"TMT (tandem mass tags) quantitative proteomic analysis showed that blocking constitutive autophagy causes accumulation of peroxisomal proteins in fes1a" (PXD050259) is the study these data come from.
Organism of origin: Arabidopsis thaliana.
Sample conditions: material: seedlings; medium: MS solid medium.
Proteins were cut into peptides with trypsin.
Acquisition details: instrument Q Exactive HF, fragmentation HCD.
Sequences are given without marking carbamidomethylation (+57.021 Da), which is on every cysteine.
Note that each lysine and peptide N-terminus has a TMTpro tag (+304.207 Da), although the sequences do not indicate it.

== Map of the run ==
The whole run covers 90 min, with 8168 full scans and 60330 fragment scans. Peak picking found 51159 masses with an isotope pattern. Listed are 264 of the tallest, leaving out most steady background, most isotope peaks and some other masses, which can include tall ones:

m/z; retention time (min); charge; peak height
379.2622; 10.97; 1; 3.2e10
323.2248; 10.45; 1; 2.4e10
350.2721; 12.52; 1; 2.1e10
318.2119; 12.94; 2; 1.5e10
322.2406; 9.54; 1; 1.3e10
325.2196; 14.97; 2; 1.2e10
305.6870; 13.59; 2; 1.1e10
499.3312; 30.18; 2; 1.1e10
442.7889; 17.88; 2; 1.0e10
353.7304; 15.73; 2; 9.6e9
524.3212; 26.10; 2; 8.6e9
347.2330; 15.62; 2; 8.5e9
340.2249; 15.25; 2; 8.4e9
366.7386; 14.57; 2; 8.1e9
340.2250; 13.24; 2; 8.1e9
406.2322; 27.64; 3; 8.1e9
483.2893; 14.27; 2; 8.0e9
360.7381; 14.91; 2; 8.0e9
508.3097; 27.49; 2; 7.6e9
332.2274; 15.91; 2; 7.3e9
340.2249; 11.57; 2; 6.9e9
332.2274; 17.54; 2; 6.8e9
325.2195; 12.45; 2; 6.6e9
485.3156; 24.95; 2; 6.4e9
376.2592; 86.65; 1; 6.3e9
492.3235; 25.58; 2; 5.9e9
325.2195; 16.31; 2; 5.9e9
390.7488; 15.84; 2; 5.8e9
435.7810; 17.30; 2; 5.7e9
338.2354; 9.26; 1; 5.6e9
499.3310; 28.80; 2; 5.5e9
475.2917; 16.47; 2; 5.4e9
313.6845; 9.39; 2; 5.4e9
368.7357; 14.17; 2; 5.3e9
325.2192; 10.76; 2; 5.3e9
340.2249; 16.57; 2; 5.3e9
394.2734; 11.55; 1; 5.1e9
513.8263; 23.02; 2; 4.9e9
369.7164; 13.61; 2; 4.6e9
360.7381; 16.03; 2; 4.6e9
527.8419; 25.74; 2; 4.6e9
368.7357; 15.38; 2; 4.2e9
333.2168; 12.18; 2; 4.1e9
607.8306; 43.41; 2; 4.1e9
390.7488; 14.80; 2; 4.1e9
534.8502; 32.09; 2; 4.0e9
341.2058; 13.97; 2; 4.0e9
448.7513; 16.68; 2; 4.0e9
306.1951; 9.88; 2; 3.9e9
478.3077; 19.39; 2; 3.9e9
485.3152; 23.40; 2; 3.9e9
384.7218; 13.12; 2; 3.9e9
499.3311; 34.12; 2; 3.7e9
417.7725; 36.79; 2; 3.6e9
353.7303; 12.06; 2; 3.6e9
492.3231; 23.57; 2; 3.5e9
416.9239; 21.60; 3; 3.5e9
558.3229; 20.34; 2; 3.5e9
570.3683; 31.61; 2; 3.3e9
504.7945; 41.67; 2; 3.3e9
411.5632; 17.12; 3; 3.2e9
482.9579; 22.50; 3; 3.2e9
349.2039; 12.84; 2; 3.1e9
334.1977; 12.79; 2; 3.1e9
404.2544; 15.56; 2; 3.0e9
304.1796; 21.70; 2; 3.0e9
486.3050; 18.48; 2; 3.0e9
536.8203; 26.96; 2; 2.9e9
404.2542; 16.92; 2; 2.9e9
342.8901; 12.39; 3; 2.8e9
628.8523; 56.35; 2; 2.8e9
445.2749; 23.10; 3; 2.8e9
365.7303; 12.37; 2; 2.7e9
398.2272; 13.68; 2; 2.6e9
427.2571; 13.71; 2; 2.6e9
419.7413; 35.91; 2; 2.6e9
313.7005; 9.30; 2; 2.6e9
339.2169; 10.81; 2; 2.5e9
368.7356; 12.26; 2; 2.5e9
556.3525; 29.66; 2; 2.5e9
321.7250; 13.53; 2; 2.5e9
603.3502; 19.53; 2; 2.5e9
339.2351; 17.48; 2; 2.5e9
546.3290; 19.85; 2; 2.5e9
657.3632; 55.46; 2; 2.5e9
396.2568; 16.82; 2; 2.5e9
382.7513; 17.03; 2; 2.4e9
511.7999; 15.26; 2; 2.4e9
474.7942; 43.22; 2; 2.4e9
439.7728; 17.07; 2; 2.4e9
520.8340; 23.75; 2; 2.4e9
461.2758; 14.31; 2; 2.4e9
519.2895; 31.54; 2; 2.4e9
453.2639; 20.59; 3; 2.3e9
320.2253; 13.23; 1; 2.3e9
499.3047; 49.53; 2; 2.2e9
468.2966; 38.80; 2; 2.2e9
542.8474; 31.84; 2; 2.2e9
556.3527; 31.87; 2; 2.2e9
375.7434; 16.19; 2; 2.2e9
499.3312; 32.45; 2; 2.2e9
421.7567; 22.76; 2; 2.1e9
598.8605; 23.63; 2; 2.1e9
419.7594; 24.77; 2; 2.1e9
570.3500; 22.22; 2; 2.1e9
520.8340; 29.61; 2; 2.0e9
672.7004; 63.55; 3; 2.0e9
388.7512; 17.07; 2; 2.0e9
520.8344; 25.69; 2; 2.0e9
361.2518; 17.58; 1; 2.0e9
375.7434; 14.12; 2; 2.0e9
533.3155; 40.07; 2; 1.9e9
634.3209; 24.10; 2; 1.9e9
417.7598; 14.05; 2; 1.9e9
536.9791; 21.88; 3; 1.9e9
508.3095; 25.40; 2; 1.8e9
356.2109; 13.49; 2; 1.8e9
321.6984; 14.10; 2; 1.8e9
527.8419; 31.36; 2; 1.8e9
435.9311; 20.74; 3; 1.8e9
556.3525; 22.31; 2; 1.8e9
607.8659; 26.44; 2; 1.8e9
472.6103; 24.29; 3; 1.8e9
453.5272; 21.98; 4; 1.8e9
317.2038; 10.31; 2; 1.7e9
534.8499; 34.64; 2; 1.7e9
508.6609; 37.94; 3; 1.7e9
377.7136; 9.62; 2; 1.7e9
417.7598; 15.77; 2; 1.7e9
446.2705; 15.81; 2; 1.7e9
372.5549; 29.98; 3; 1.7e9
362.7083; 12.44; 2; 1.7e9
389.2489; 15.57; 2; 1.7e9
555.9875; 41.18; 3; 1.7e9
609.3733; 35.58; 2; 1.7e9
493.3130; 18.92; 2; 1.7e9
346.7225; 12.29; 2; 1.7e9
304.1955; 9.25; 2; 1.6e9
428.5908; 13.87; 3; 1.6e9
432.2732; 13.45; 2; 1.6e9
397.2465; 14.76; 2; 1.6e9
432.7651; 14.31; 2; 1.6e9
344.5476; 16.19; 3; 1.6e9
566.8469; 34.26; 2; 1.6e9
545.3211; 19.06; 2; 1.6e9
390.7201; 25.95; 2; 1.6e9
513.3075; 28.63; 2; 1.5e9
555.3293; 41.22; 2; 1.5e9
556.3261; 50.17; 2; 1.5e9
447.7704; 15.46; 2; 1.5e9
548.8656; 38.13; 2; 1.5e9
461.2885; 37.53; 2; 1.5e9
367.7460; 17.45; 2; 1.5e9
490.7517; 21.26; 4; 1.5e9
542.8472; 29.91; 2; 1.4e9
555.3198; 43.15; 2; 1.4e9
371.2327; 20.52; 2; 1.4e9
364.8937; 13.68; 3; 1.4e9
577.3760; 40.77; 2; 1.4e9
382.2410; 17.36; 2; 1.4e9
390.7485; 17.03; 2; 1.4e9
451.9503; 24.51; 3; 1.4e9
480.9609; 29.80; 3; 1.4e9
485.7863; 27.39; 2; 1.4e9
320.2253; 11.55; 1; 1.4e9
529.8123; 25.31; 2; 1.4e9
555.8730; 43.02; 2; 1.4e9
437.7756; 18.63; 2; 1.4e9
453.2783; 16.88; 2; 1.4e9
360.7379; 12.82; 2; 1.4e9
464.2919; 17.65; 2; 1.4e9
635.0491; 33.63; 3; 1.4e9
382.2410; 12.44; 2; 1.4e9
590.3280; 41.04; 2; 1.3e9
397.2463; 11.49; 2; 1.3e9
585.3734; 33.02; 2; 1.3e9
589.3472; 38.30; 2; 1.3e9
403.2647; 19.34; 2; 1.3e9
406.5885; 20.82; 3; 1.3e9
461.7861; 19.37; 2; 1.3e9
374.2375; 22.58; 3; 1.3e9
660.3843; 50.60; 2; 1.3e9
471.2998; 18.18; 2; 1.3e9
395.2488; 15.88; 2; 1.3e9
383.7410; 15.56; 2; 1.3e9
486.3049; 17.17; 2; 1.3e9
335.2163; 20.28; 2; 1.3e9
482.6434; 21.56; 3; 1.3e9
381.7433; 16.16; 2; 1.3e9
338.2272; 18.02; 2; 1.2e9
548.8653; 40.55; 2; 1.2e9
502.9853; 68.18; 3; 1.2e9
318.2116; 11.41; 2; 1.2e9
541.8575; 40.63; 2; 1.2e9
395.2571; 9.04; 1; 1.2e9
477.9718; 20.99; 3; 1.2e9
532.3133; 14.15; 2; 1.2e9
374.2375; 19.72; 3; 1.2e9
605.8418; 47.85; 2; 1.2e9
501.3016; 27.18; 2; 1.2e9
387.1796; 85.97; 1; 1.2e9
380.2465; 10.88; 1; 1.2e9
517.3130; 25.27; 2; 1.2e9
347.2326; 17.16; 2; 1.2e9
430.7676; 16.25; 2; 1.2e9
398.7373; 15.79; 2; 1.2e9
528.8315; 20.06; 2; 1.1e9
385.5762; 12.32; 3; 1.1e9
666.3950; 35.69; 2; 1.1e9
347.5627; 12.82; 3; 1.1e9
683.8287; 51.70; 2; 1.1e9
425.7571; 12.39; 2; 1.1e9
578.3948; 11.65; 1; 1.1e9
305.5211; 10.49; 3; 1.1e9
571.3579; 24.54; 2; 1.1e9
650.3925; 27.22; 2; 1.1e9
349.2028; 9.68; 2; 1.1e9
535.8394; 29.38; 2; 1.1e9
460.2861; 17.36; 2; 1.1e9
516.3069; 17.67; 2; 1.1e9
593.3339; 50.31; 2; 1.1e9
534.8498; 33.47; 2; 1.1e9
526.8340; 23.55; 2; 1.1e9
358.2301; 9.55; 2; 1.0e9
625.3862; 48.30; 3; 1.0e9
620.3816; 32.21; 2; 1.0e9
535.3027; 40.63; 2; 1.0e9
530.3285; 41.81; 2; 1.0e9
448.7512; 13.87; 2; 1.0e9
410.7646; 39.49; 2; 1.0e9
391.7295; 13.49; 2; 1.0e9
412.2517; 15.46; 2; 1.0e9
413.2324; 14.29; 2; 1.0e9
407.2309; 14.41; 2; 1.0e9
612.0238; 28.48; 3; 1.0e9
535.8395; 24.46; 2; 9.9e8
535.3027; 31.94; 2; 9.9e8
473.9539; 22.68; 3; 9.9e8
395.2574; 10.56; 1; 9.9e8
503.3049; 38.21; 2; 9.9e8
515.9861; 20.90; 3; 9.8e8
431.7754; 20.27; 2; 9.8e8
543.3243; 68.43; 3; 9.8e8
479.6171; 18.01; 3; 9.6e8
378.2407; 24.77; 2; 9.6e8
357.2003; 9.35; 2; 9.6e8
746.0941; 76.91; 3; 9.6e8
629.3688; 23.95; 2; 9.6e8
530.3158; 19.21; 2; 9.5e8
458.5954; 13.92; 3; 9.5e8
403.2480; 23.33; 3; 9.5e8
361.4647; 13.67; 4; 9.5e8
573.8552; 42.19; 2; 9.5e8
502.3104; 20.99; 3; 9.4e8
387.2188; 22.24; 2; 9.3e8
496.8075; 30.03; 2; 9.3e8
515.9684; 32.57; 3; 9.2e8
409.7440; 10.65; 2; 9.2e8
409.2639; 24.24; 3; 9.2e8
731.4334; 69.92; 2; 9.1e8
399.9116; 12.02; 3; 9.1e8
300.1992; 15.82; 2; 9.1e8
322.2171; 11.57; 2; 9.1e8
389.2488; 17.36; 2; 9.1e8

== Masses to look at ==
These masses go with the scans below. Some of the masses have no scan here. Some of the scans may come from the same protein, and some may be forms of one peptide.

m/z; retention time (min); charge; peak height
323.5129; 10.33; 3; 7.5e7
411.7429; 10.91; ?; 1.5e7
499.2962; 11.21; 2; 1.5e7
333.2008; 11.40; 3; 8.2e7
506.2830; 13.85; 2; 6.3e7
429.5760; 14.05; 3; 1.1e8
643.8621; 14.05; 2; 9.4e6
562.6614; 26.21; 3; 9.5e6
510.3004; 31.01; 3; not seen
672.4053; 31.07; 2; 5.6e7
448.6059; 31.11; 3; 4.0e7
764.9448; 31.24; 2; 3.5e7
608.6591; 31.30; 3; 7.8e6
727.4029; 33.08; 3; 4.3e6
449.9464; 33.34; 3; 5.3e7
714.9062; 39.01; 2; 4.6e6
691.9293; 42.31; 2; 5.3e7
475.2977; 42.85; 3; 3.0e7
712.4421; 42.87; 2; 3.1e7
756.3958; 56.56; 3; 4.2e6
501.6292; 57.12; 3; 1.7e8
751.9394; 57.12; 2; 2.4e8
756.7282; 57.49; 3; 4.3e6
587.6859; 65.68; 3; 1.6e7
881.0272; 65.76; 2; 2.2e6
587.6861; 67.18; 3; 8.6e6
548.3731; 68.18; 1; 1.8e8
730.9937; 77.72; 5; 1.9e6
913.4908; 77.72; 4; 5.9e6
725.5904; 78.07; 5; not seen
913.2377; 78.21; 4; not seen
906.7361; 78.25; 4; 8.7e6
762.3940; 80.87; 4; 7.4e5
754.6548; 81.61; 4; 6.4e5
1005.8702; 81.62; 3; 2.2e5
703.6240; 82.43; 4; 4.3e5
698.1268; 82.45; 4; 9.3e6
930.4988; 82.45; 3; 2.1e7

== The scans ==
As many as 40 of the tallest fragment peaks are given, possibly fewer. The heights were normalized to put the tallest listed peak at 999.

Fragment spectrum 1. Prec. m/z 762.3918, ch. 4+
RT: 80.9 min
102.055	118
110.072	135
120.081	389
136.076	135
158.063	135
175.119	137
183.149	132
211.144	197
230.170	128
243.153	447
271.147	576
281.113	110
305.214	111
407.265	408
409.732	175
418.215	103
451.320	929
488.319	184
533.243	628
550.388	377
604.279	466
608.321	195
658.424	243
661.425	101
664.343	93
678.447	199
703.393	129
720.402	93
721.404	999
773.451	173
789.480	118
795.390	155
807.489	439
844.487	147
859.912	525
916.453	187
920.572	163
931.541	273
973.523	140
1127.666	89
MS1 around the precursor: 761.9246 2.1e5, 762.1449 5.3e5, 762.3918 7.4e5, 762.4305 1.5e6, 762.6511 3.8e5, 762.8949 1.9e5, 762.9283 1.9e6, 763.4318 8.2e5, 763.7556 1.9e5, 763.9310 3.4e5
First choice: IENEEGLTHFDEILQ[Deamidated]EADGIILSR - 55%; IENEEGLTHFDEILQEADGIILSR with an M+1 precursor - 35%
Annotation, taking the likeliest candidate: 175.12 is y1, 488.32 is y4, 658.42 is y6, 773.45 is y7, 844.49 is y8, 973.52 is y9, 664.34 is b9²⁺, 795.39 is b11²⁺, 859.91 is b12²⁺, 916.45 is b13²⁺, 102.06 is E immonium, 110.07 is H immonium, 120.08 is F immonium, 305.21 is cleaved tag

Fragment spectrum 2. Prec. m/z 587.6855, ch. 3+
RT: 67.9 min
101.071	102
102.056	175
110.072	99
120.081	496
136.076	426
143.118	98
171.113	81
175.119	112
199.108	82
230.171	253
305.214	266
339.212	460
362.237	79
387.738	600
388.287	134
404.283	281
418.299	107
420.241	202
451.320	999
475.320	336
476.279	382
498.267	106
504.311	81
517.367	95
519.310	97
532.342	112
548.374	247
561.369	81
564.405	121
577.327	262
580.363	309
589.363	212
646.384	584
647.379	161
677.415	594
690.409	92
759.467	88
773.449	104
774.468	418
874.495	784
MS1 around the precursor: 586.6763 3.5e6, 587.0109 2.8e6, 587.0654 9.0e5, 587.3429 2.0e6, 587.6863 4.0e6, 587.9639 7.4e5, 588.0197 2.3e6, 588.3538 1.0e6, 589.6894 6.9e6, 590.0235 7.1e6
First choice: GNLGIDLPPEK - 99%
Annotation: 451.32 is y1, 580.36 is y2, 677.42 is y3, 339.21 is y3²⁺, 774.47 is y4, 387.74 is y4²⁺, 362.24 is b1, 476.28 is b2, 589.36 is b3, 646.38 is b4, 759.47 is b5, 874.50 is b6, 561.37 is a3, 143.12 is int(LG-CO), 171.11 is int(LG), 102.06 is E immonium, 305.21 is cleaved tag

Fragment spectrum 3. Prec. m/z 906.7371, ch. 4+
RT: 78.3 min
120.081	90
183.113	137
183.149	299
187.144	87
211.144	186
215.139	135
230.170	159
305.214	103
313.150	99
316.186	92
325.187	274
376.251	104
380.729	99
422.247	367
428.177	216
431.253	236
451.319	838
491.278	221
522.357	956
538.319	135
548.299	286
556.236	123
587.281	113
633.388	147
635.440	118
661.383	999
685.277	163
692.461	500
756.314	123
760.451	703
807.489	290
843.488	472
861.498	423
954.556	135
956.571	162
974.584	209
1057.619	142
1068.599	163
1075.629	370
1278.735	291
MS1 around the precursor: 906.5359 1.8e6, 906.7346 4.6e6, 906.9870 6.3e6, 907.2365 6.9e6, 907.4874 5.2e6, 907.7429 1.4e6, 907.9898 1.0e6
First choice: ADGLVTLTPSQDQEASSEVLPINFDGLAK - 99%
Annotation: 451.32 is y1, 522.36 is y2, 635.44 is y3, 692.46 is y4, 807.49 is y5, 954.56 is y6, 1068.60 is y7, 1278.74 is y9, 376.25 is b1, 491.28 is b2, 548.30 is b3, 661.38 is b4, 760.45 is b5, 861.50 is b6, 974.58 is b7, 1075.63 is b8, 843.49 is b6-H2O, 956.57 is b7-H2O, 1057.62 is b8-H2O, 633.39 is a4, 183.15 is int(LP-CO), 187.14 is int(TL-CO), 211.14 is int(LP), 215.14 is int(TL), 313.15 is int(PSQ), 316.19 is int(TLT), 325.19 is int(PIN), 428.18 is int(PSQD), 556.24 is int(PSQDQ), 587.28 is int(PINFD), 685.28 is int(PSQDQE), 120.08 is F immonium, 305.21 is cleaved tag

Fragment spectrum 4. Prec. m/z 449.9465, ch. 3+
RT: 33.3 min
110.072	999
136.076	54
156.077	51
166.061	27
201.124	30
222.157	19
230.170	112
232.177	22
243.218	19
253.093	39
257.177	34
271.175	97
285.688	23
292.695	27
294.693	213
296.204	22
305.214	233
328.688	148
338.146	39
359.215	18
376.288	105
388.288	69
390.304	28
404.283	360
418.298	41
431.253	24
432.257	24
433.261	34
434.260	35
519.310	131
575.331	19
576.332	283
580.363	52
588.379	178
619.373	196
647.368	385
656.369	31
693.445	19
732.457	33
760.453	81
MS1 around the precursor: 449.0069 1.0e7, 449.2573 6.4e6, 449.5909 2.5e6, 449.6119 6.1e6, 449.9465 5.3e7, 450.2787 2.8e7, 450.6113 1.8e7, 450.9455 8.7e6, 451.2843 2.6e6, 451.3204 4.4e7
First choice: VN[Deamidated]GAIHK - 95%
Annotation: 588.38 is y2, 294.69 is y2²⁺, 404.28 is b1, 519.31 is b2, 576.33 is b3, 647.37 is b4, 760.45 is b5, 376.29 is a1, 619.37 is a4, 732.46 is a5, 110.07 is H immonium, 305.21 is cleaved tag

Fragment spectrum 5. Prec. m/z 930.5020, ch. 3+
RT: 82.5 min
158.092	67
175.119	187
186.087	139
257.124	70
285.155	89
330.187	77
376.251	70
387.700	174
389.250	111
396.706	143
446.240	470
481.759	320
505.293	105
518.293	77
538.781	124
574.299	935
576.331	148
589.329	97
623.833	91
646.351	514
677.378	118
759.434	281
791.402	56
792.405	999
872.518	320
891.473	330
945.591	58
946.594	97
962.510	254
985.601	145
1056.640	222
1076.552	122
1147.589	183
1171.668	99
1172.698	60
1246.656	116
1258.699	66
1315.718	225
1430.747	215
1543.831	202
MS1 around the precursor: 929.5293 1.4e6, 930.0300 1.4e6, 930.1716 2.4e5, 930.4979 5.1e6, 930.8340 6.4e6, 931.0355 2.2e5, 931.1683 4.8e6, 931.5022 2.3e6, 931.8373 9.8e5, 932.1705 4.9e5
First choice: AEATDVANAVLDGSDAILLGAETLR - 99%
Annotation: 175.12 is y1, 389.25 is y3, 518.29 is y4, 589.33 is y5, 646.35 is y6, 759.43 is y7, 872.52 is y8, 985.60 is y9, 1056.64 is y10, 1171.67 is y11, 1258.70 is y12, 1315.72 is y13, 1430.75 is y14, 1543.83 is y15, 376.25 is b1, 505.29 is b2, 576.33 is b3, 677.38 is b4, 792.41 is b5, 891.47 is b6, 962.51 is b7, 1076.55 is b8, 1147.59 is b9, 1246.66 is b10, 158.09 is y1-NH3, 186.09 is int(AN), 257.12 is int(ANA), 285.16 is int(VAN)

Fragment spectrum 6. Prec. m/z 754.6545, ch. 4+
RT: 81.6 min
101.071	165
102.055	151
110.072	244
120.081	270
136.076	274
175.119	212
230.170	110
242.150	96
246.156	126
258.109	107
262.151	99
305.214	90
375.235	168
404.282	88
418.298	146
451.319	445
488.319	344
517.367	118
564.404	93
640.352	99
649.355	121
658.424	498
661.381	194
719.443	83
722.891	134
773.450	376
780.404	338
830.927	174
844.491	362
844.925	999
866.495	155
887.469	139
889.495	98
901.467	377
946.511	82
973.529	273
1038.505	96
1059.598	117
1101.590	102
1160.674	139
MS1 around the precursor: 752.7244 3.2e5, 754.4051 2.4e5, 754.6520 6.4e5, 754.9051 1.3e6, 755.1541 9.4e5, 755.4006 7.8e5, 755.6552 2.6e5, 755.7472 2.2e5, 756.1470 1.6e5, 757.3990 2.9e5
First choice: IENVEGLTHFDEILQEADGIILSR - 99%
Annotation: 175.12 is y1, 262.15 is y2, 375.24 is y3, 488.32 is y4, 658.42 is y6, 773.45 is y7, 844.49 is y8, 973.53 is y9, 1101.59 is y10, 418.30 is b1, 661.38 is b3, 889.50 is b5, 946.51 is b6, 1059.60 is b7, 649.36 is b9²⁺, 722.89 is b10²⁺, 780.40 is b11²⁺, 844.93 is b12²⁺, 901.47 is b13²⁺, 640.35 is b9-H2O²⁺, 242.15 is int(LQ), 258.11 is int(QE), 101.07 is Q immonium, 102.06 is E immonium, 110.07 is H immonium, 120.08 is F immonium, 305.21 is cleaved tag

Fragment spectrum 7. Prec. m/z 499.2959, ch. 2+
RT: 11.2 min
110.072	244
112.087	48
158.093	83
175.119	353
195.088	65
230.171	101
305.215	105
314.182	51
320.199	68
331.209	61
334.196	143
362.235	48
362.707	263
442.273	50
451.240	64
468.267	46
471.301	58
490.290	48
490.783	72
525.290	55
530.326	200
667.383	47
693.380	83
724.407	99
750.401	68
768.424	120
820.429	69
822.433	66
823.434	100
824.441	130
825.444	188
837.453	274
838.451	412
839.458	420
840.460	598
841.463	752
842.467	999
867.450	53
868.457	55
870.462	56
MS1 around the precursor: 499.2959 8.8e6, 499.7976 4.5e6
First choice: PAGHGVR - 99%
Annotation: 175.12 is y1, 331.21 is y3, 468.27 is y4, 525.29 is y5, 530.33 is b3, 667.38 is b4, 334.20 is b4²⁺, 724.41 is b5, 362.71 is b5²⁺, 158.09 is y1-NH3, 314.18 is y3-NH3, 451.24 is y4-NH3, 490.29 is parent-H2O²⁺, 490.78 is parent-NH3²⁺, 110.07 is H immonium, 112.09 is R-NH3 immonium, 305.22 is cleaved tag

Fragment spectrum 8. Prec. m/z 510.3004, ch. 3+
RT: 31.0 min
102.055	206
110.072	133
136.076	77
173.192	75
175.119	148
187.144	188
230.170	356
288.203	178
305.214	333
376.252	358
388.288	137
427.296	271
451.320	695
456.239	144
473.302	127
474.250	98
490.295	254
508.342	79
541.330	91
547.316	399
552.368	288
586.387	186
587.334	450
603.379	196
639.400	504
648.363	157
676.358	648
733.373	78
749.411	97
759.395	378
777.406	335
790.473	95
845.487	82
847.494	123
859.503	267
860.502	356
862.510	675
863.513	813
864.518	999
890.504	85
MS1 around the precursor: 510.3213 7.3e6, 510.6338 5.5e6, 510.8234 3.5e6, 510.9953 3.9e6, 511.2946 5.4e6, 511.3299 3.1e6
First choice: ANGETISTK - 99%
Annotation: 451.32 is y1, 552.37 is y2, 639.40 is y3, 376.25 is b1, 490.30 is b2, 547.32 is b3, 676.36 is b4, 777.41 is b5, 759.40 is b5-H2O, 648.36 is a4, 749.41 is a5, 102.06 is E immonium, 305.21 is cleaved tag

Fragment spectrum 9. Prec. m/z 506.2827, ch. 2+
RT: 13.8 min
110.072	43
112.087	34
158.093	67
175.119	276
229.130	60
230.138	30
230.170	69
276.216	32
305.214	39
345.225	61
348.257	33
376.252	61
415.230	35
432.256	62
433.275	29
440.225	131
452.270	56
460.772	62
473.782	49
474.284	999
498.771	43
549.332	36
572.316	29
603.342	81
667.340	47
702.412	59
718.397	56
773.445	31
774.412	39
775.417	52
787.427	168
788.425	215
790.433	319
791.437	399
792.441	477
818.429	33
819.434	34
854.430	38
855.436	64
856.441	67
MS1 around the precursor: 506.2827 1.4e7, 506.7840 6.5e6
First choice: AGM[Oxidation]SVAR - 99%
Annotation: 175.12 is y1, 345.23 is y3, 432.26 is y4, 376.25 is b1, 433.28 is b2, 667.34 is b4, 158.09 is y1-NH3, 229.13 is y2-NH3, 415.23 is y4-NH3, 572.32 is y6-CH4SO, 603.34 is b4-CH4SO, 702.41 is b5-CH4SO, 773.45 is b6-CH4SO, 819.43 is b6-H2O, 348.26 is a1, 474.28 is parent-CH4SO²⁺, 112.09 is R-NH3 immonium, 305.21 is cleaved tag

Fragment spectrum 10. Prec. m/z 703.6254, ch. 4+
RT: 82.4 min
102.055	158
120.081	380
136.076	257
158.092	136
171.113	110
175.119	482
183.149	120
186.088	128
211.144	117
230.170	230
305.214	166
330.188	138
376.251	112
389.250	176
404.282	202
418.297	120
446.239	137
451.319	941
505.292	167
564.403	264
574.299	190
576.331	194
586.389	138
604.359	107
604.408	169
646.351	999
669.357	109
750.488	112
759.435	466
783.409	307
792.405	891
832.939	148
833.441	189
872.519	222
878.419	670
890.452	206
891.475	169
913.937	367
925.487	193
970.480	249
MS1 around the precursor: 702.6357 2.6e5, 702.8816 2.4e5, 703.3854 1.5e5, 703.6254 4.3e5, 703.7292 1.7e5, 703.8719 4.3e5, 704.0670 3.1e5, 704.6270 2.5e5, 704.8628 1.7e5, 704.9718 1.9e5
Against scan 5, this peptide measures about 21.99 Da heavier. Shared peaks include scan 5's b3, b5, b6, y1, y3, y6, y7 and y8.
First choice: AEATDVANAVLDGSDAILLGAETLR and a sodium ion in place of a proton (+21.982 Da), position not fixed by the fragments - 90%
Annotation: 175.12 is y1, 389.25 is y3, 646.35 is y6, 759.44 is y7, 872.52 is y8, 783.41 is y15²⁺, 832.94 is y16²⁺, 925.49 is y18²⁺, 376.25 is b1, 505.29 is b2, 576.33 is b3, 792.41 is b5, 891.48 is b6, 158.09 is y1-NH3, 171.11 is int(VA), 186.09 is int(AN), 102.06 is E immonium, 305.21 is cleaved tag, 833.44 is y16²⁺ M+1

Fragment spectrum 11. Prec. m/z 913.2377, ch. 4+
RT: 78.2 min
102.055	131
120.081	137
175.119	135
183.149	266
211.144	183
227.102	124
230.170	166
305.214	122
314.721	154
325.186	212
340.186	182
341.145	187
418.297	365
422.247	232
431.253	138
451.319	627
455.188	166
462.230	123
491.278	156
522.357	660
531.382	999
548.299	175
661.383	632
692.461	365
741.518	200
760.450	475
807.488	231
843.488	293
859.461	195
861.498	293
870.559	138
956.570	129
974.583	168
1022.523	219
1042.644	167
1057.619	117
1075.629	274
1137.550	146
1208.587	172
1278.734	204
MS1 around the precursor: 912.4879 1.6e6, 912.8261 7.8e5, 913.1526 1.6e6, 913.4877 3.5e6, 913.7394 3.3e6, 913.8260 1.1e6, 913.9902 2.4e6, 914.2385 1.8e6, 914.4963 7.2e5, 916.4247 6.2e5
First choice: ADGLVTLTPNQDQEASSEVLPINFNGLAK - 90%
Annotation: 451.32 is y1, 522.36 is y2, 692.46 is y4, 491.28 is b2, 548.30 is b3, 661.38 is b4, 760.45 is b5, 861.50 is b6, 974.58 is b7, 1075.63 is b8, 843.49 is b6-H2O, 956.57 is b7-H2O, 1057.62 is b8-H2O, 183.15 is int(LP-CO), 211.14 is int(LP), 325.19 is int(PIN), 455.19 is int(PNQD), 102.06 is E immonium, 120.08 is F immonium, 305.21 is cleaved tag

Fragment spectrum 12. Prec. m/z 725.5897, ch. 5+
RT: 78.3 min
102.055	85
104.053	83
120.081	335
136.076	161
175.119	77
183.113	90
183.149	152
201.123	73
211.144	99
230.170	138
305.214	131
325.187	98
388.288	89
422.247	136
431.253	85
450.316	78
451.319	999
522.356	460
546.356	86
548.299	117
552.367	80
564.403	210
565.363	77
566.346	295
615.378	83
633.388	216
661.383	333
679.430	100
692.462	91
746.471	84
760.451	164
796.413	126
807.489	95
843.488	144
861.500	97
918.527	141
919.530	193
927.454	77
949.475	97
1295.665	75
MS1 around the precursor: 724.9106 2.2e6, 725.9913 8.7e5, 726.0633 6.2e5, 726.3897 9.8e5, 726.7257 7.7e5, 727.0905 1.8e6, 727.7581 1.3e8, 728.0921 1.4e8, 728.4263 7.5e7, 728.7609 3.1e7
The same neutral mass as scan 3, at another charge and at about the same time. Recurring here: scan 3's b3, b4, b5, b6, y1, y2, y4 and y5.
First choice: ADGLVTLTPSQDQEASSEVLPINFDGLAK - 90%
Annotation: 451.32 is y1, 522.36 is y2, 692.46 is y4, 807.49 is y5, 548.30 is b3, 661.38 is b4, 760.45 is b5, 861.50 is b6, 843.49 is b6-H2O, 633.39 is a4, 183.11 is int(VT-H2O), 183.15 is int(LP-CO), 201.12 is int(VT), 211.14 is int(LP), 325.19 is int(PIN), 102.06 is E immonium, 120.08 is F immonium, 305.21 is cleaved tag

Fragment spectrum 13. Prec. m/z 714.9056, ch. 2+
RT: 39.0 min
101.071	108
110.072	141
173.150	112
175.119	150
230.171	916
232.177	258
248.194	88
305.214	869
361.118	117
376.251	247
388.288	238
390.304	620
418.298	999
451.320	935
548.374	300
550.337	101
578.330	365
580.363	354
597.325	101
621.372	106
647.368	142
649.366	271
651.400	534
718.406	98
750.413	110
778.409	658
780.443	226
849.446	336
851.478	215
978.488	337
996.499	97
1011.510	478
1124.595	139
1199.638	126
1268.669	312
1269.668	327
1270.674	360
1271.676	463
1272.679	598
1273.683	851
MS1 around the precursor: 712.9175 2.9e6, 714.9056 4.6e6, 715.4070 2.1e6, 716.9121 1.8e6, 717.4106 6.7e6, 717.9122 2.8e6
First choice: ICAEAEK - 99%
Annotation: 451.32 is y1, 580.36 is y2, 651.40 is y3, 780.44 is y4, 851.48 is y5, 1011.51 is y6, 418.30 is b1, 578.33 is b2, 649.37 is b3, 778.41 is b4, 849.45 is b5, 978.49 is b6, 390.30 is a1, 550.34 is a2, 621.37 is a3, 750.41 is a4, 361.12 is int(CAE), 305.21 is cleaved tag

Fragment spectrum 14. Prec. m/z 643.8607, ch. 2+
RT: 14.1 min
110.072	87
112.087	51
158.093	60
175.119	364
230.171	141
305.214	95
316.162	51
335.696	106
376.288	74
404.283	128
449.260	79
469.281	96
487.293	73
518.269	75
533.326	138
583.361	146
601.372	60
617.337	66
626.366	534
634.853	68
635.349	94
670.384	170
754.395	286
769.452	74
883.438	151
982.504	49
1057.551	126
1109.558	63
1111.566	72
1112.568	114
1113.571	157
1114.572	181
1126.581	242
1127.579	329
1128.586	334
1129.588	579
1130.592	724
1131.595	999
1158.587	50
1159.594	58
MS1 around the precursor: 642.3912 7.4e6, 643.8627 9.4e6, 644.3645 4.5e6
First choice: VEHVQQSR - 99%
Annotation: 175.12 is y1, 518.27 is y4, 617.34 is y5, 754.40 is y6, 883.44 is y7, 404.28 is b1, 533.33 is b2, 670.38 is b3, 769.45 is b4, 449.26 is b5²⁺, 158.09 is y1-NH3, 376.29 is a1, 634.85 is parent-H2O²⁺, 635.35 is parent-NH3²⁺, 110.07 is H immonium, 112.09 is R-NH3 immonium, 305.21 is cleaved tag

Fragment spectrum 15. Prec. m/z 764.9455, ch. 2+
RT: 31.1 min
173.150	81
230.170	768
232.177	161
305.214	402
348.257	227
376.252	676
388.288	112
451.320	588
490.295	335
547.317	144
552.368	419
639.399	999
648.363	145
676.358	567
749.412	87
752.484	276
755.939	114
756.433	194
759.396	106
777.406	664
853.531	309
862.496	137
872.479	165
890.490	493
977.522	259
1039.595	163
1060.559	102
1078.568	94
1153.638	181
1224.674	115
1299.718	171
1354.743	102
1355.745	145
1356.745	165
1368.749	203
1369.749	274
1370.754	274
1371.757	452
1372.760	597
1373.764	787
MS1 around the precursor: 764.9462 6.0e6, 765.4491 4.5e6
Same neutral mass as scan 8, in a different charge state and at about the same time. The peaks in common include scan 8's b1, b2, b3, b4, b5, y1, y2 and y3.
First choice: ANGETISTK - 99%
Annotation: 451.32 is y1, 552.37 is y2, 639.40 is y3, 752.48 is y4, 853.53 is y5, 1039.60 is y7, 1153.64 is y8, 376.25 is b1, 490.30 is b2, 547.32 is b3, 676.36 is b4, 777.41 is b5, 890.49 is b6, 977.52 is b7, 1078.57 is b8, 759.40 is b5-H2O, 872.48 is b6-H2O, 1060.56 is b8-H2O, 348.26 is a1, 648.36 is a4, 749.41 is a5, 862.50 is a6, 755.94 is parent-H2O²⁺, 756.43 is parent-NH3²⁺, 305.21 is cleaved tag

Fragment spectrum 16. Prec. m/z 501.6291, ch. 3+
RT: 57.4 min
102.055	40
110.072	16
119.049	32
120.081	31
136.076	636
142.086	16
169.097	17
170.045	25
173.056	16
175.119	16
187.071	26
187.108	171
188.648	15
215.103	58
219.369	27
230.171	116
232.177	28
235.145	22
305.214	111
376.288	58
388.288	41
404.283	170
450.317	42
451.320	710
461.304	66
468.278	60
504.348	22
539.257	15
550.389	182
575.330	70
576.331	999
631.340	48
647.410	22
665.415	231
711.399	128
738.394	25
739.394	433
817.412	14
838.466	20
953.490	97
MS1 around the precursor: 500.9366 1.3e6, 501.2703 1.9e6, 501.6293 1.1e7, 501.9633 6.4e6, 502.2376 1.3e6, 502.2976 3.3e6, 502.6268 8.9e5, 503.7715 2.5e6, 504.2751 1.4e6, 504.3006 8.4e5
First choice: VGDYVDVK - 99%
Annotation: 451.32 is y1, 550.39 is y2, 665.42 is y3, 404.28 is b1, 461.30 is b2, 576.33 is b3, 739.39 is b4, 838.47 is b5, 953.49 is b6, 647.41 is y3-H2O, 376.29 is a1, 711.40 is a4, 173.06 is int(GD), 187.11 is int(VD-CO), 215.10 is int(VD), 136.08 is Y immonium, 305.21 is cleaved tag

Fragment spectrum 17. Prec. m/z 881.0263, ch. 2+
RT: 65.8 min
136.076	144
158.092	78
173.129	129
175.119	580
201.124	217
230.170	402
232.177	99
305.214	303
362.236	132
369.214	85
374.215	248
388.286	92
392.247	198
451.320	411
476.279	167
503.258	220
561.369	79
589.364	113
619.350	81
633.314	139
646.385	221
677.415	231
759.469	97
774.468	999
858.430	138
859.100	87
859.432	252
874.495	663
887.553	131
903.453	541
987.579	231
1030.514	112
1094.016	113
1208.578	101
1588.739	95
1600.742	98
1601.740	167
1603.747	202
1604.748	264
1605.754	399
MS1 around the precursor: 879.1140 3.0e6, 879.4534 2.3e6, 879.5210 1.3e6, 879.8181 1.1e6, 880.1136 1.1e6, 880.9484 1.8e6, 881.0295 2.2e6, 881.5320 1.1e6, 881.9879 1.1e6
Same neutral mass as scan 2, in a different charge state, but 2 min earlier. Recurring here: scan 2's b2, b3, b4, b5, b6, y1, y3 and y4.
First choice: GNLGIDLPPEK - 99%
Annotation: 451.32 is y1, 677.42 is y3, 774.47 is y4, 887.55 is y5, 362.24 is b1, 476.28 is b2, 589.36 is b3, 646.39 is b4, 759.47 is b5, 874.50 is b6, 987.58 is b7, 561.37 is a3, 305.21 is cleaved tag

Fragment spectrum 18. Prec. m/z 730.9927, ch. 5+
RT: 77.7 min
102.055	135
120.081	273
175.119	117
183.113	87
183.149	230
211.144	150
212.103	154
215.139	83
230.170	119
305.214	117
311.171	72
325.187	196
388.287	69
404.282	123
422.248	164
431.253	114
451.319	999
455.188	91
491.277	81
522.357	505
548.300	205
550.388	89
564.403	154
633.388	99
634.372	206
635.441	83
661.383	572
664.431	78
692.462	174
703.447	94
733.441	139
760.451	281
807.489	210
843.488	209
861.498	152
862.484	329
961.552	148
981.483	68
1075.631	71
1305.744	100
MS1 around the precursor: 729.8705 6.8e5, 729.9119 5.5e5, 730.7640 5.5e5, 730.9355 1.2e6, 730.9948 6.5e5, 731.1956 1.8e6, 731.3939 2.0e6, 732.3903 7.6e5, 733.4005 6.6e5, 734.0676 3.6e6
Compared with scan 11, the neutral mass is about 1.01 Da heavier. Shared peaks include that scan's b3, b4, b5, b6, b8, y1, y2 and y4.
First choice: ADGLVTLTPNQDQEASSEVLPINFN[Deamidated]GLAK - 85%
Annotation: 451.32 is y1, 522.36 is y2, 635.44 is y3, 692.46 is y4, 807.49 is y5, 491.28 is b2, 548.30 is b3, 661.38 is b4, 760.45 is b5, 861.50 is b6, 1075.63 is b8, 843.49 is b6-H2O, 633.39 is a4, 183.15 is int(LP-CO), 211.14 is int(LP), 212.10 is int(PN), 215.14 is int(TL), 325.19 is int(PIN), 455.19 is int(PNQD), 102.06 is E immonium, 120.08 is F immonium, 305.21 is cleaved tag

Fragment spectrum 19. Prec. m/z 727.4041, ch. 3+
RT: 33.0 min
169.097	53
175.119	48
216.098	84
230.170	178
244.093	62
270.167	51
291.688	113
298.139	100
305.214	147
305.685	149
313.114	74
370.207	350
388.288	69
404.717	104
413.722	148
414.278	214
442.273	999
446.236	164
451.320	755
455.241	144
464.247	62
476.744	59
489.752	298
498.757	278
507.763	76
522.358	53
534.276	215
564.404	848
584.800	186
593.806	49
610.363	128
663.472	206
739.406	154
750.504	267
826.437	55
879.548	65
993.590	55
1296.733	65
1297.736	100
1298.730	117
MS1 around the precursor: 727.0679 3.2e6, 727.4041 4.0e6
First choice: HPAESTSATNESVLK with an M+1 precursor - 99%
Annotation: 451.32 is y1, 564.40 is y2, 663.47 is y3, 750.50 is y4, 879.55 is y5, 993.59 is y6, 442.27 is b1, 270.17 is b2²⁺, 610.36 is b3, 305.69 is b3²⁺, 739.41 is b4, 370.21 is b4²⁺, 826.44 is b5, 413.72 is b5²⁺, 464.25 is b6²⁺, 507.76 is b7²⁺, 593.81 is b9²⁺, 404.72 is b5-H2O²⁺, 455.24 is b6-H2O²⁺, 498.76 is b7-H2O²⁺, 534.28 is b8-H2O²⁺, 584.80 is b9-H2O²⁺, 414.28 is a1, 169.10 is int(PA), 216.10 is int(TN), 244.09 is int(NE), 298.14 is int(PAE), 305.21 is cleaved tag

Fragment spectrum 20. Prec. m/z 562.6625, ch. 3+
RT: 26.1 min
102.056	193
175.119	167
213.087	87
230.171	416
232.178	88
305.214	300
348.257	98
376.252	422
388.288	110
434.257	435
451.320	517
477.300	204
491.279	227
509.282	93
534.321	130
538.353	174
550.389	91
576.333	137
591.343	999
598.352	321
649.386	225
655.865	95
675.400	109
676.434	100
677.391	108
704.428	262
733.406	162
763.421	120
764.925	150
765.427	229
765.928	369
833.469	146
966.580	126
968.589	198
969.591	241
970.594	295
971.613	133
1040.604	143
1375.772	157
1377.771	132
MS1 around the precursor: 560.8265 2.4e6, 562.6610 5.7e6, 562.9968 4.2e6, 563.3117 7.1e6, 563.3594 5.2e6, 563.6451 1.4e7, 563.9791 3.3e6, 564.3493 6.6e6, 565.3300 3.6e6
First choice: AN[Deamidated]GETISTKR - 25%
Annotation: 175.12 is y1, 598.35 is y8²⁺, 655.87 is y9²⁺, 376.25 is b1, 491.28 is b2, 348.26 is a1, 102.06 is E immonium, 305.21 is cleaved tag

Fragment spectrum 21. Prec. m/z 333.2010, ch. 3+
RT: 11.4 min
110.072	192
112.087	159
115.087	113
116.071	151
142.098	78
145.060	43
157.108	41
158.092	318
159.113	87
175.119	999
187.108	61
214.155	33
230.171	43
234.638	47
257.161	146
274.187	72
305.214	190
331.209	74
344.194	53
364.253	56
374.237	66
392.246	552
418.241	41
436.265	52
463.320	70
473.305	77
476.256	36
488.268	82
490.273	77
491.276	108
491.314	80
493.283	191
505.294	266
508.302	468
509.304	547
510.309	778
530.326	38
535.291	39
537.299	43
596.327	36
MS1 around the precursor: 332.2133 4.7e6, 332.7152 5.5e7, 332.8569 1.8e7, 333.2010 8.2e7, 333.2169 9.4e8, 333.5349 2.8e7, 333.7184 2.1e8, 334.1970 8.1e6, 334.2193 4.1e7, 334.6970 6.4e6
Same neutral mass as scan 7, at another charge and at about the same time. Recurring here: that scan's b3, y1 and y3.
First choice: PAGHGVR - 99%
Annotation: 175.12 is y1, 274.19 is y2, 331.21 is y3, 234.64 is y4²⁺, 596.33 is y6, 473.31 is b2, 530.33 is b3, 157.11 is y1-H2O, 158.09 is y1-NH3, 257.16 is y2-NH3, 110.07 is H immonium, 112.09 is R-NH3 immonium, 305.21 is cleaved tag

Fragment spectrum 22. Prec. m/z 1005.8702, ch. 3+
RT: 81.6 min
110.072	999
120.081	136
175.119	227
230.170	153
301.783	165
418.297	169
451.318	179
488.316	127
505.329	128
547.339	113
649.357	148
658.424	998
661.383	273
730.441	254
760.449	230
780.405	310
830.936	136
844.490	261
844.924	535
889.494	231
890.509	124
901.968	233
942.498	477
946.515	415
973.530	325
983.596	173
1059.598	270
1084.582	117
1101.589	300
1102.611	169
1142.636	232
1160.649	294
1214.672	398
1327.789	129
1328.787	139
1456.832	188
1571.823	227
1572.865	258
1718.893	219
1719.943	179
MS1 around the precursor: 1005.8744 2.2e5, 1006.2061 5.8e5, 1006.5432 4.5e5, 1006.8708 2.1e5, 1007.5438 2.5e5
Same neutral mass as scan 6, at another charge and at about the same time. Recurring here: scan 6's b11²⁺, b12²⁺, y1, y4, y6, y8, y9 and y10.
First choice: IENVEGLTHFDEILQEADGIILSR - 99%
Annotation: 175.12 is y1, 488.32 is y4, 658.42 is y6, 844.49 is y8, 973.53 is y9, 1101.59 is y10, 1214.67 is y11, 1571.82 is y14, 1718.89 is y15, 418.30 is b1, 547.34 is b2, 661.38 is b3, 760.45 is b4, 889.49 is b5, 946.52 is b6, 1059.60 is b7, 1160.65 is b8, 649.36 is b9²⁺, 780.41 is b11²⁺, 844.92 is b12²⁺, 1142.64 is b8-H2O, 110.07 is H immonium, 120.08 is F immonium

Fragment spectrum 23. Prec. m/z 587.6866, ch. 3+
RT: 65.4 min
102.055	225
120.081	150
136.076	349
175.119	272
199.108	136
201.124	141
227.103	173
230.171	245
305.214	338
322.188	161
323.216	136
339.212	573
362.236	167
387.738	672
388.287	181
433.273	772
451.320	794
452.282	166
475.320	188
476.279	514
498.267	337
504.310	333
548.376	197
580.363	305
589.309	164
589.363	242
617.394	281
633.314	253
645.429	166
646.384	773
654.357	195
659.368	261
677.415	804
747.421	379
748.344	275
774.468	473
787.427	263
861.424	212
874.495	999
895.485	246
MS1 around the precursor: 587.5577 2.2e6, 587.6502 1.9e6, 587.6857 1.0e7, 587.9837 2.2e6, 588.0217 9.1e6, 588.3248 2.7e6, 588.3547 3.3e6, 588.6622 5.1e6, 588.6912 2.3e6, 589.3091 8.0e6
The same neutral mass as scan 17, in a different charge state and at about the same time. Recurring here: that scan's b1, b2, b3, b4, b6, y1, y3 and y4.
First choice: GNLGIDLPPEK - 99%
Annotation: 451.32 is y1, 580.36 is y2, 677.42 is y3, 339.21 is y3²⁺, 774.47 is y4, 387.74 is y4²⁺, 362.24 is b1, 476.28 is b2, 589.36 is b3, 646.38 is b4, 874.50 is b6, 199.11 is int(PE-CO), 227.10 is int(PE), 102.06 is E immonium, 305.21 is cleaved tag

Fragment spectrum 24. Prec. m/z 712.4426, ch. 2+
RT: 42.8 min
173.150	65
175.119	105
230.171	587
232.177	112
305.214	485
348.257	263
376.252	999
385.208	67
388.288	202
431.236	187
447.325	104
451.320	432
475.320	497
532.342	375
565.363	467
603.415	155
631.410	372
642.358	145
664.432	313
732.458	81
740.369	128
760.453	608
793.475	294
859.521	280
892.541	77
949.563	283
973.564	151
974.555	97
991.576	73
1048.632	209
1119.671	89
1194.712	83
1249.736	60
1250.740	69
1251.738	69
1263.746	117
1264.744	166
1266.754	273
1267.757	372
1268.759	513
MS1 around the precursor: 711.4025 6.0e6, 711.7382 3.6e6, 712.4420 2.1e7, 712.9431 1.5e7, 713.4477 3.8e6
First choice: AVGVEVNK - 99%
Annotation: 451.32 is y1, 565.36 is y2, 664.43 is y3, 793.48 is y4, 892.54 is y5, 949.56 is y6, 1048.63 is y7, 376.25 is b1, 475.32 is b2, 532.34 is b3, 631.41 is b4, 760.45 is b5, 859.52 is b6, 973.56 is b7, 348.26 is a1, 447.33 is a2, 603.42 is a4, 732.46 is a5, 385.21 is int(VGVE), 305.21 is cleaved tag

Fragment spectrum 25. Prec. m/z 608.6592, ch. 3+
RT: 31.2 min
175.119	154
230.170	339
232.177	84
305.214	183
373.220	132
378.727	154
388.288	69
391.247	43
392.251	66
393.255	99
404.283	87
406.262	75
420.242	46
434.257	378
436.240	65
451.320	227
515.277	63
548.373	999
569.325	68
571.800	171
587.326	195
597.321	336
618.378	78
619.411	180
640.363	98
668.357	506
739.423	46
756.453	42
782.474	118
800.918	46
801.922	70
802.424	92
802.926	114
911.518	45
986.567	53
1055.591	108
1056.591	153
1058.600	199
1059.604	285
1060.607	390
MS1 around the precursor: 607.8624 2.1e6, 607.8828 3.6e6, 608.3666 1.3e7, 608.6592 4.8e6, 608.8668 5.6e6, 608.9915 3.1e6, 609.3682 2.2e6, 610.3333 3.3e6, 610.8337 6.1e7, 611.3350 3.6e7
First choice: VVDSM[Oxidation]TDNLRPTR - 90%
Annotation: 175.12 is y1, 373.22 is y3, 756.45 is y6, 378.73 is y6²⁺, 436.24 is y7²⁺, 404.28 is b1, 618.38 is b3, 739.42 is y6-NH3, 587.33 is parent-CH4SO³⁺, 305.21 is cleaved tag

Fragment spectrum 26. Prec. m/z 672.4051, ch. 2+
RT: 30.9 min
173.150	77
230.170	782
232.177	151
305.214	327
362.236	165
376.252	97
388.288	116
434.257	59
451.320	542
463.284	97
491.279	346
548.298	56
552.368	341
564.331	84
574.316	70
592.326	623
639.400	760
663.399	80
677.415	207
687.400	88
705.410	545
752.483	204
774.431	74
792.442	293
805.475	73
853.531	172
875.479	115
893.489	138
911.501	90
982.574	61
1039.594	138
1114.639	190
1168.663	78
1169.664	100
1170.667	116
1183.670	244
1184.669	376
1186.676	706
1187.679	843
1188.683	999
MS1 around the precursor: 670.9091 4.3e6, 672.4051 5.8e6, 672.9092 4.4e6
Compared with scan 15, the neutral mass is about 185.08 Da lighter. Shared peaks include scan 15's y1, y2, y3, y4 and y5. Shifted by that mass: that scan's b3 to 362.24 (b1 here), b4 to 491.28 (b2 here), b5 to 592.33 (b3 here), b6 to 705.41 (b4 here), b7 to 792.44 (b5 here).
First choice: GETISTK - 99%
Annotation: 451.32 is y1, 552.37 is y2, 639.40 is y3, 752.48 is y4, 853.53 is y5, 982.57 is y6, 362.24 is b1, 491.28 is b2, 592.33 is b3, 705.41 is b4, 792.44 is b5, 893.49 is b6, 574.32 is b3-H2O, 687.40 is b4-H2O, 774.43 is b5-H2O, 875.48 is b6-H2O, 463.28 is a2, 564.33 is a3, 677.42 is a4, 663.40 is parent-H2O²⁺, 305.21 is cleaved tag

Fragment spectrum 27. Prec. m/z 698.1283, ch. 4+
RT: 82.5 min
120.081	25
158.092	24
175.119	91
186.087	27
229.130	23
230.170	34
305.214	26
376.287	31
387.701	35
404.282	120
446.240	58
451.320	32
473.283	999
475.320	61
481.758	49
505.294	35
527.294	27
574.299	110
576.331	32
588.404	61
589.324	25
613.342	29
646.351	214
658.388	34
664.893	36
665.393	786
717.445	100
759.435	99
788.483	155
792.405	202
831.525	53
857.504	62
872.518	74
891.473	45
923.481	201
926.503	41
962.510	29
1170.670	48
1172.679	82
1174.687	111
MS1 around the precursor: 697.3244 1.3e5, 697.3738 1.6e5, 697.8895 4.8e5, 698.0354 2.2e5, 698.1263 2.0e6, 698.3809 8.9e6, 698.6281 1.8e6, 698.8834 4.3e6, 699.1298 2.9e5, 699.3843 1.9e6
Same neutral mass as scan 5, at another charge and at about the same time. The peaks in common include that scan's b5, b6, b7, y1, y5, y6, y7 and y8.
First choice: AEATDVANAVLDGSDAILLGAETLR - 90%
Annotation: 175.12 is y1, 589.32 is y5, 646.35 is y6, 759.44 is y7, 872.52 is y8, 505.29 is b2, 576.33 is b3, 792.41 is b5, 891.47 is b6, 962.51 is b7, 158.09 is y1-NH3, 305.21 is cleaved tag

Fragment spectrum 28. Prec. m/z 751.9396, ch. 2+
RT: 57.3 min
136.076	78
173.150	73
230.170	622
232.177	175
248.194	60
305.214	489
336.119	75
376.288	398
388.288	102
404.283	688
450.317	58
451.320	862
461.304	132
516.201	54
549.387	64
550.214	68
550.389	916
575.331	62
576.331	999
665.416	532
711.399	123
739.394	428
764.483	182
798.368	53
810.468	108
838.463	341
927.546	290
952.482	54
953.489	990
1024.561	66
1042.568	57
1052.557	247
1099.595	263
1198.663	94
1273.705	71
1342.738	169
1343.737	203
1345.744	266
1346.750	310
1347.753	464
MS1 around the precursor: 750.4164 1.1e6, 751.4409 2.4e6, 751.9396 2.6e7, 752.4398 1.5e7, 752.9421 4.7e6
Same neutral mass as scan 16, at another charge and at about the same time. Shared peaks include scan 16's b2, b3, b4, b5, b6, y1, y2 and y3.
First choice: VGDYVDVK - 99%
Annotation: 451.32 is y1, 550.39 is y2, 665.42 is y3, 764.48 is y4, 927.55 is y5, 1042.57 is y6, 1099.60 is y7, 404.28 is b1, 461.30 is b2, 576.33 is b3, 739.39 is b4, 838.46 is b5, 953.49 is b6, 1052.56 is b7, 1024.56 is y6-H2O, 376.29 is a1, 711.40 is a4, 810.47 is a5, 336.12 is int(GDY), 136.08 is Y immonium, 305.21 is cleaved tag

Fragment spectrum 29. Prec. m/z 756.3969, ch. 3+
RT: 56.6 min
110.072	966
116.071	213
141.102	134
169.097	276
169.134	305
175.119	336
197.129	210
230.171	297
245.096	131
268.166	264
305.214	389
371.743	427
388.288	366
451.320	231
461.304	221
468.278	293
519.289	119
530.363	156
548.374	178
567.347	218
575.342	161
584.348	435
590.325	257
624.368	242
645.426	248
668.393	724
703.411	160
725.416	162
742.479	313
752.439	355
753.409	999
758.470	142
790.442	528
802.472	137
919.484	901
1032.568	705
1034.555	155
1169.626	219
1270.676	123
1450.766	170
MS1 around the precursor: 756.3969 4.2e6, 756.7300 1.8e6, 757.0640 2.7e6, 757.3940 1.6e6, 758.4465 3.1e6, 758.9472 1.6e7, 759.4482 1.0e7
First choice: YVGEPM[Oxidation]THLESIASSAVR - 99%
Annotation: 175.12 is y1, 519.29 is y5, 590.33 is y6, 703.41 is y7, 790.44 is y8, 919.48 is y9, 1032.57 is y10, 1169.63 is y11, 1270.68 is y12, 468.28 is b1, 567.35 is b2, 624.37 is b3, 753.41 is b4, 1450.77 is y14-CH4SO, 1034.56 is b7-CH4SO, 725.42 is a4, 245.10 is int(PM[Oxidation]), 110.07 is H immonium, 305.21 is cleaved tag

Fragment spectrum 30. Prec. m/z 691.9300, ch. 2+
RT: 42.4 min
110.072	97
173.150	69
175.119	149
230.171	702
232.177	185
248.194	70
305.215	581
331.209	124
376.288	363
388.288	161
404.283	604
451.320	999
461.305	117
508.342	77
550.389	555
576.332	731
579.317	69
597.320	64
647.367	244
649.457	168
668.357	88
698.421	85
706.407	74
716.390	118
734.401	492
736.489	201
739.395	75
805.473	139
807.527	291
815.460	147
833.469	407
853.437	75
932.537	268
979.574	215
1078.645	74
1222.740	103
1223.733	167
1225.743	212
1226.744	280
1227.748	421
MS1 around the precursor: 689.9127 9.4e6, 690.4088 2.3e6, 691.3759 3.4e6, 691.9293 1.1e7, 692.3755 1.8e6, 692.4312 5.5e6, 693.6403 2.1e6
First choice: VGDASVVK - 99%
Annotation: 451.32 is y1, 550.39 is y2, 649.46 is y3, 736.49 is y4, 807.53 is y5, 979.57 is y7, 404.28 is b1, 461.31 is b2, 576.33 is b3, 647.37 is b4, 734.40 is b5, 833.47 is b6, 932.54 is b7, 716.39 is b5-H2O, 815.46 is b6-H2O, 376.29 is a1, 706.41 is a5, 805.47 is a6, 305.22 is cleaved tag

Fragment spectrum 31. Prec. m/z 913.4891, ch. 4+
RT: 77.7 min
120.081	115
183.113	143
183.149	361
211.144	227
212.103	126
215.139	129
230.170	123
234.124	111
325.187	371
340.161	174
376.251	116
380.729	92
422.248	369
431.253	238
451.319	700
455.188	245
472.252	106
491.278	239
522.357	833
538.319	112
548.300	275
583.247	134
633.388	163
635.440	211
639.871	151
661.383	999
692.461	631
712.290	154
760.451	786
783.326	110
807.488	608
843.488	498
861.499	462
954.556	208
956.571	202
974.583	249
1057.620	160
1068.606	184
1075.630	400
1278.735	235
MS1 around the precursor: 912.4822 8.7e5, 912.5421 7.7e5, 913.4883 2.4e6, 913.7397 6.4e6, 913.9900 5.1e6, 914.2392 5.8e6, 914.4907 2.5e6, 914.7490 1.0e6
Same neutral mass as scan 18, at another charge and at about the same time. The peaks in common include scan 18's b5, b6, b8, y1, y2, y3, y4 and y5.
First choice: ADGLVTLTPNQDQEASSEVLPINFN[Deamidated]GLAK - 99%
Annotation: 451.32 is y1, 522.36 is y2, 635.44 is y3, 692.46 is y4, 807.49 is y5, 954.56 is y6, 1068.61 is y7, 1278.74 is y9, 639.87 is y9²⁺, 376.25 is b1, 491.28 is b2, 548.30 is b3, 661.38 is b4, 760.45 is b5, 861.50 is b6, 974.58 is b7, 1075.63 is b8, 843.49 is b6-H2O, 956.57 is b7-H2O, 1057.62 is b8-H2O, 633.39 is a4, 183.15 is int(LP-CO), 211.14 is int(LP), 212.10 is int(PN), 215.14 is int(TL), 325.19 is int(PIN), 340.16 is int(PNQ), 455.19 is int(PNQD), 472.25 is int(PINF), 583.25 is int(PNQDQ), 712.29 is int(PNQDQE), 120.08 is F immonium

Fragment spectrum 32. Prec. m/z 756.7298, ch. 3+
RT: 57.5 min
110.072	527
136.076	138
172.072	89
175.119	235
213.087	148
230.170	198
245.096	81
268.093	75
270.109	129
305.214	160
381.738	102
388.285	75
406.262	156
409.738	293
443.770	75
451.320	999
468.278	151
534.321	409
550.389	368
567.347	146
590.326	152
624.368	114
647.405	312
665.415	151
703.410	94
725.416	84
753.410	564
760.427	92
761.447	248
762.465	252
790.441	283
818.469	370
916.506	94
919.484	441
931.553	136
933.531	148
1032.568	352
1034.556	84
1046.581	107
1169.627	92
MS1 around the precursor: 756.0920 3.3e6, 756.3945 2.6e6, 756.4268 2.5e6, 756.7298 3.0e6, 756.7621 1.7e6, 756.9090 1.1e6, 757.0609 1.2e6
First choice: YVGEPM[Oxidation]THLESIASSAVR with an M+1 precursor - 99%
Annotation: 175.12 is y1, 590.33 is y6, 703.41 is y7, 790.44 is y8, 919.48 is y9, 1032.57 is y10, 1169.63 is y11, 468.28 is b1, 567.35 is b2, 624.37 is b3, 753.41 is b4, 725.42 is a4, 110.07 is H immonium, 136.08 is Y immonium, 305.21 is cleaved tag

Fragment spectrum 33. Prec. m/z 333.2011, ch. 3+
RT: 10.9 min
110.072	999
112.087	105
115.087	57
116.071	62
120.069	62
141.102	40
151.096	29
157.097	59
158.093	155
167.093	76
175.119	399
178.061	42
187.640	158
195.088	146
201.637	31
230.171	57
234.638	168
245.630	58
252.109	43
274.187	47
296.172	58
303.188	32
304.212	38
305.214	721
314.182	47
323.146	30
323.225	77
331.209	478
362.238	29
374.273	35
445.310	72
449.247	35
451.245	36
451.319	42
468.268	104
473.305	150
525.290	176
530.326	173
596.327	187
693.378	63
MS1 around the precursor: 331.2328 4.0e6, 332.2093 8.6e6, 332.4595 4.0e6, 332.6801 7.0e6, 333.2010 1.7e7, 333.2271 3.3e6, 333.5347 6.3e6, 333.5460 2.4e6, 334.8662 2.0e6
Same precursor as scan 21. Recurring here: that scan's b2, b3, y1, y2, y3, y4²⁺ and y6.
First choice: PAGHGVR - 99%
Annotation: 175.12 is y1, 274.19 is y2, 331.21 is y3, 468.27 is y4, 234.64 is y4²⁺, 525.29 is y5, 596.33 is y6, 473.31 is b2, 530.33 is b3, 158.09 is y1-NH3, 314.18 is y3-NH3, 451.25 is y4-NH3, 374.27 is a1, 445.31 is a2, 157.10 is int(GV), 167.09 is int(GH-CO), 195.09 is int(GH), 252.11 is int(GHG), 323.15 is int(AGHG), 110.07 is H immonium, 112.09 is R-NH3 immonium, 305.21 is cleaved tag

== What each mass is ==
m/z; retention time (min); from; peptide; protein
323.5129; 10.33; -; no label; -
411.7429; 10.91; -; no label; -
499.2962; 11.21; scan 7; PAGHGVR; RPL21A (or a close relative)
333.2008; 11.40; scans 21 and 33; PAGHGVR; RPL21A (or a close relative)
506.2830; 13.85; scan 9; AGM[Oxidation]SVAR; Pyruvate kinase (Q94KE3)
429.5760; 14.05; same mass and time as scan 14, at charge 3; VEHVQQSR; RPL21A (or a close relative)
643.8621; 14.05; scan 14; VEHVQQSR; RPL21A (or a close relative)
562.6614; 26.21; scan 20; AN[Deamidated]GETISTKR (only a guess); RPL21A, if the peptide is right
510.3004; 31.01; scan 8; ANGETISTK; RPL21A
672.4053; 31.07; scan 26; GETISTK; RPL21A (or a close relative)
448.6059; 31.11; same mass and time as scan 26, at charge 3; GETISTK; RPL21A (or a close relative)
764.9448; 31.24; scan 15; ANGETISTK; RPL21A
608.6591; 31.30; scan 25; VVDSM[Oxidation]TDNLRPTR; Pyruvate kinase (Q94KE3)
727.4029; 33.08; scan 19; HPAESTSATNESVLK with an M+1 precursor; Pyruvate kinase (Q94KE3)
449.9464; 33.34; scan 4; VN[Deamidated]GAIHK; RPL21A (or a close relative)
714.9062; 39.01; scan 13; ICAEAEK; Pyruvate kinase (Q94KE3)
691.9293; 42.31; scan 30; VGDASVVK; Pyruvate kinase (Q94KE3)
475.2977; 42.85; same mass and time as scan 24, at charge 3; AVGVEVNK; RPL21A (or a close relative)
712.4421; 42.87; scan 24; AVGVEVNK; RPL21A (or a close relative)
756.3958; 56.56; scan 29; YVGEPM[Oxidation]THLESIASSAVR; Pyruvate kinase (Q94KE3)
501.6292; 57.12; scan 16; VGDYVDVK; RPL21A (or a close relative)
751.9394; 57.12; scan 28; VGDYVDVK; RPL21A (or a close relative)
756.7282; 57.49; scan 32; YVGEPM[Oxidation]THLESIASSAVR with an M+1 precursor; Pyruvate kinase (Q94KE3)
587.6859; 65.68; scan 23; GNLGIDLPPEK; Pyruvate kinase (Q94KE3)
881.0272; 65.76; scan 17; GNLGIDLPPEK; Pyruvate kinase (Q94KE3)
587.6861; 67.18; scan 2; GNLGIDLPPEK; Pyruvate kinase (Q94KE3)
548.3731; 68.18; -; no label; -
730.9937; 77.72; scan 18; ADGLVTLTPNQDQEASSEVLPINFN[Deamidated]GLAK; Pyruvate kinase (Q94KE3)
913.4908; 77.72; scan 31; ADGLVTLTPNQDQEASSEVLPINFN[Deamidated]GLAK; Pyruvate kinase (Q94KE3)
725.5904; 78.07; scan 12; ADGLVTLTPSQDQEASSEVLPINFDGLAK; a variant or close relative of Pyruvate kinase (Q94KE3)
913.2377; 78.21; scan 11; ADGLVTLTPNQDQEASSEVLPINFNGLAK; Pyruvate kinase (Q94KE3)
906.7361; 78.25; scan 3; ADGLVTLTPSQDQEASSEVLPINFDGLAK; a variant or close relative of Pyruvate kinase (Q94KE3)
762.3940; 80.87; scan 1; IENEEGLTHFDEILQ[Deamidated]EADGIILSR (uncertain); a variant or close relative of Pyruvate kinase (Q94KE3)
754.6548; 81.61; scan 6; IENVEGLTHFDEILQEADGIILSR; Pyruvate kinase (Q94KE3)
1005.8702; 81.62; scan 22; IENVEGLTHFDEILQEADGIILSR; Pyruvate kinase (Q94KE3)
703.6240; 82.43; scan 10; AEATDVANAVLDGSDAILLGAETLR, carrying a sodium ion in place of a proton (+21.982 Da) at an undetermined site; Pyruvate kinase (Q94KE3)
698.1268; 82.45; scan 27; AEATDVANAVLDGSDAILLGAETLR; Pyruvate kinase (Q94KE3)
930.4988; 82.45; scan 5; AEATDVANAVLDGSDAILLGAETLR; Pyruvate kinase (Q94KE3)

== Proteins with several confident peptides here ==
- Scans 1, 2, 3, 5, 6, 9, 10, 11, 12, 13, 17, 18, 19, 22, 23, 25, 27, 29, 30, 31 and 32: 12 peptides of Pyruvate kinase (At3g52990, Q94KE3) or of its close relatives.
- Scans 4, 7, 8, 14, 15, 16, 21, 24, 26, 28 and 33: 7 peptides of Large ribosomal subunit protein eL21z/eL21y (RPL21A, Q43291). These scans cover residues 2-8, 36-50, 71-78, 93-100 and 121-129 of its 164 residues. 6 of the peptides could also come from a close relative. Scan 20 may belong here too.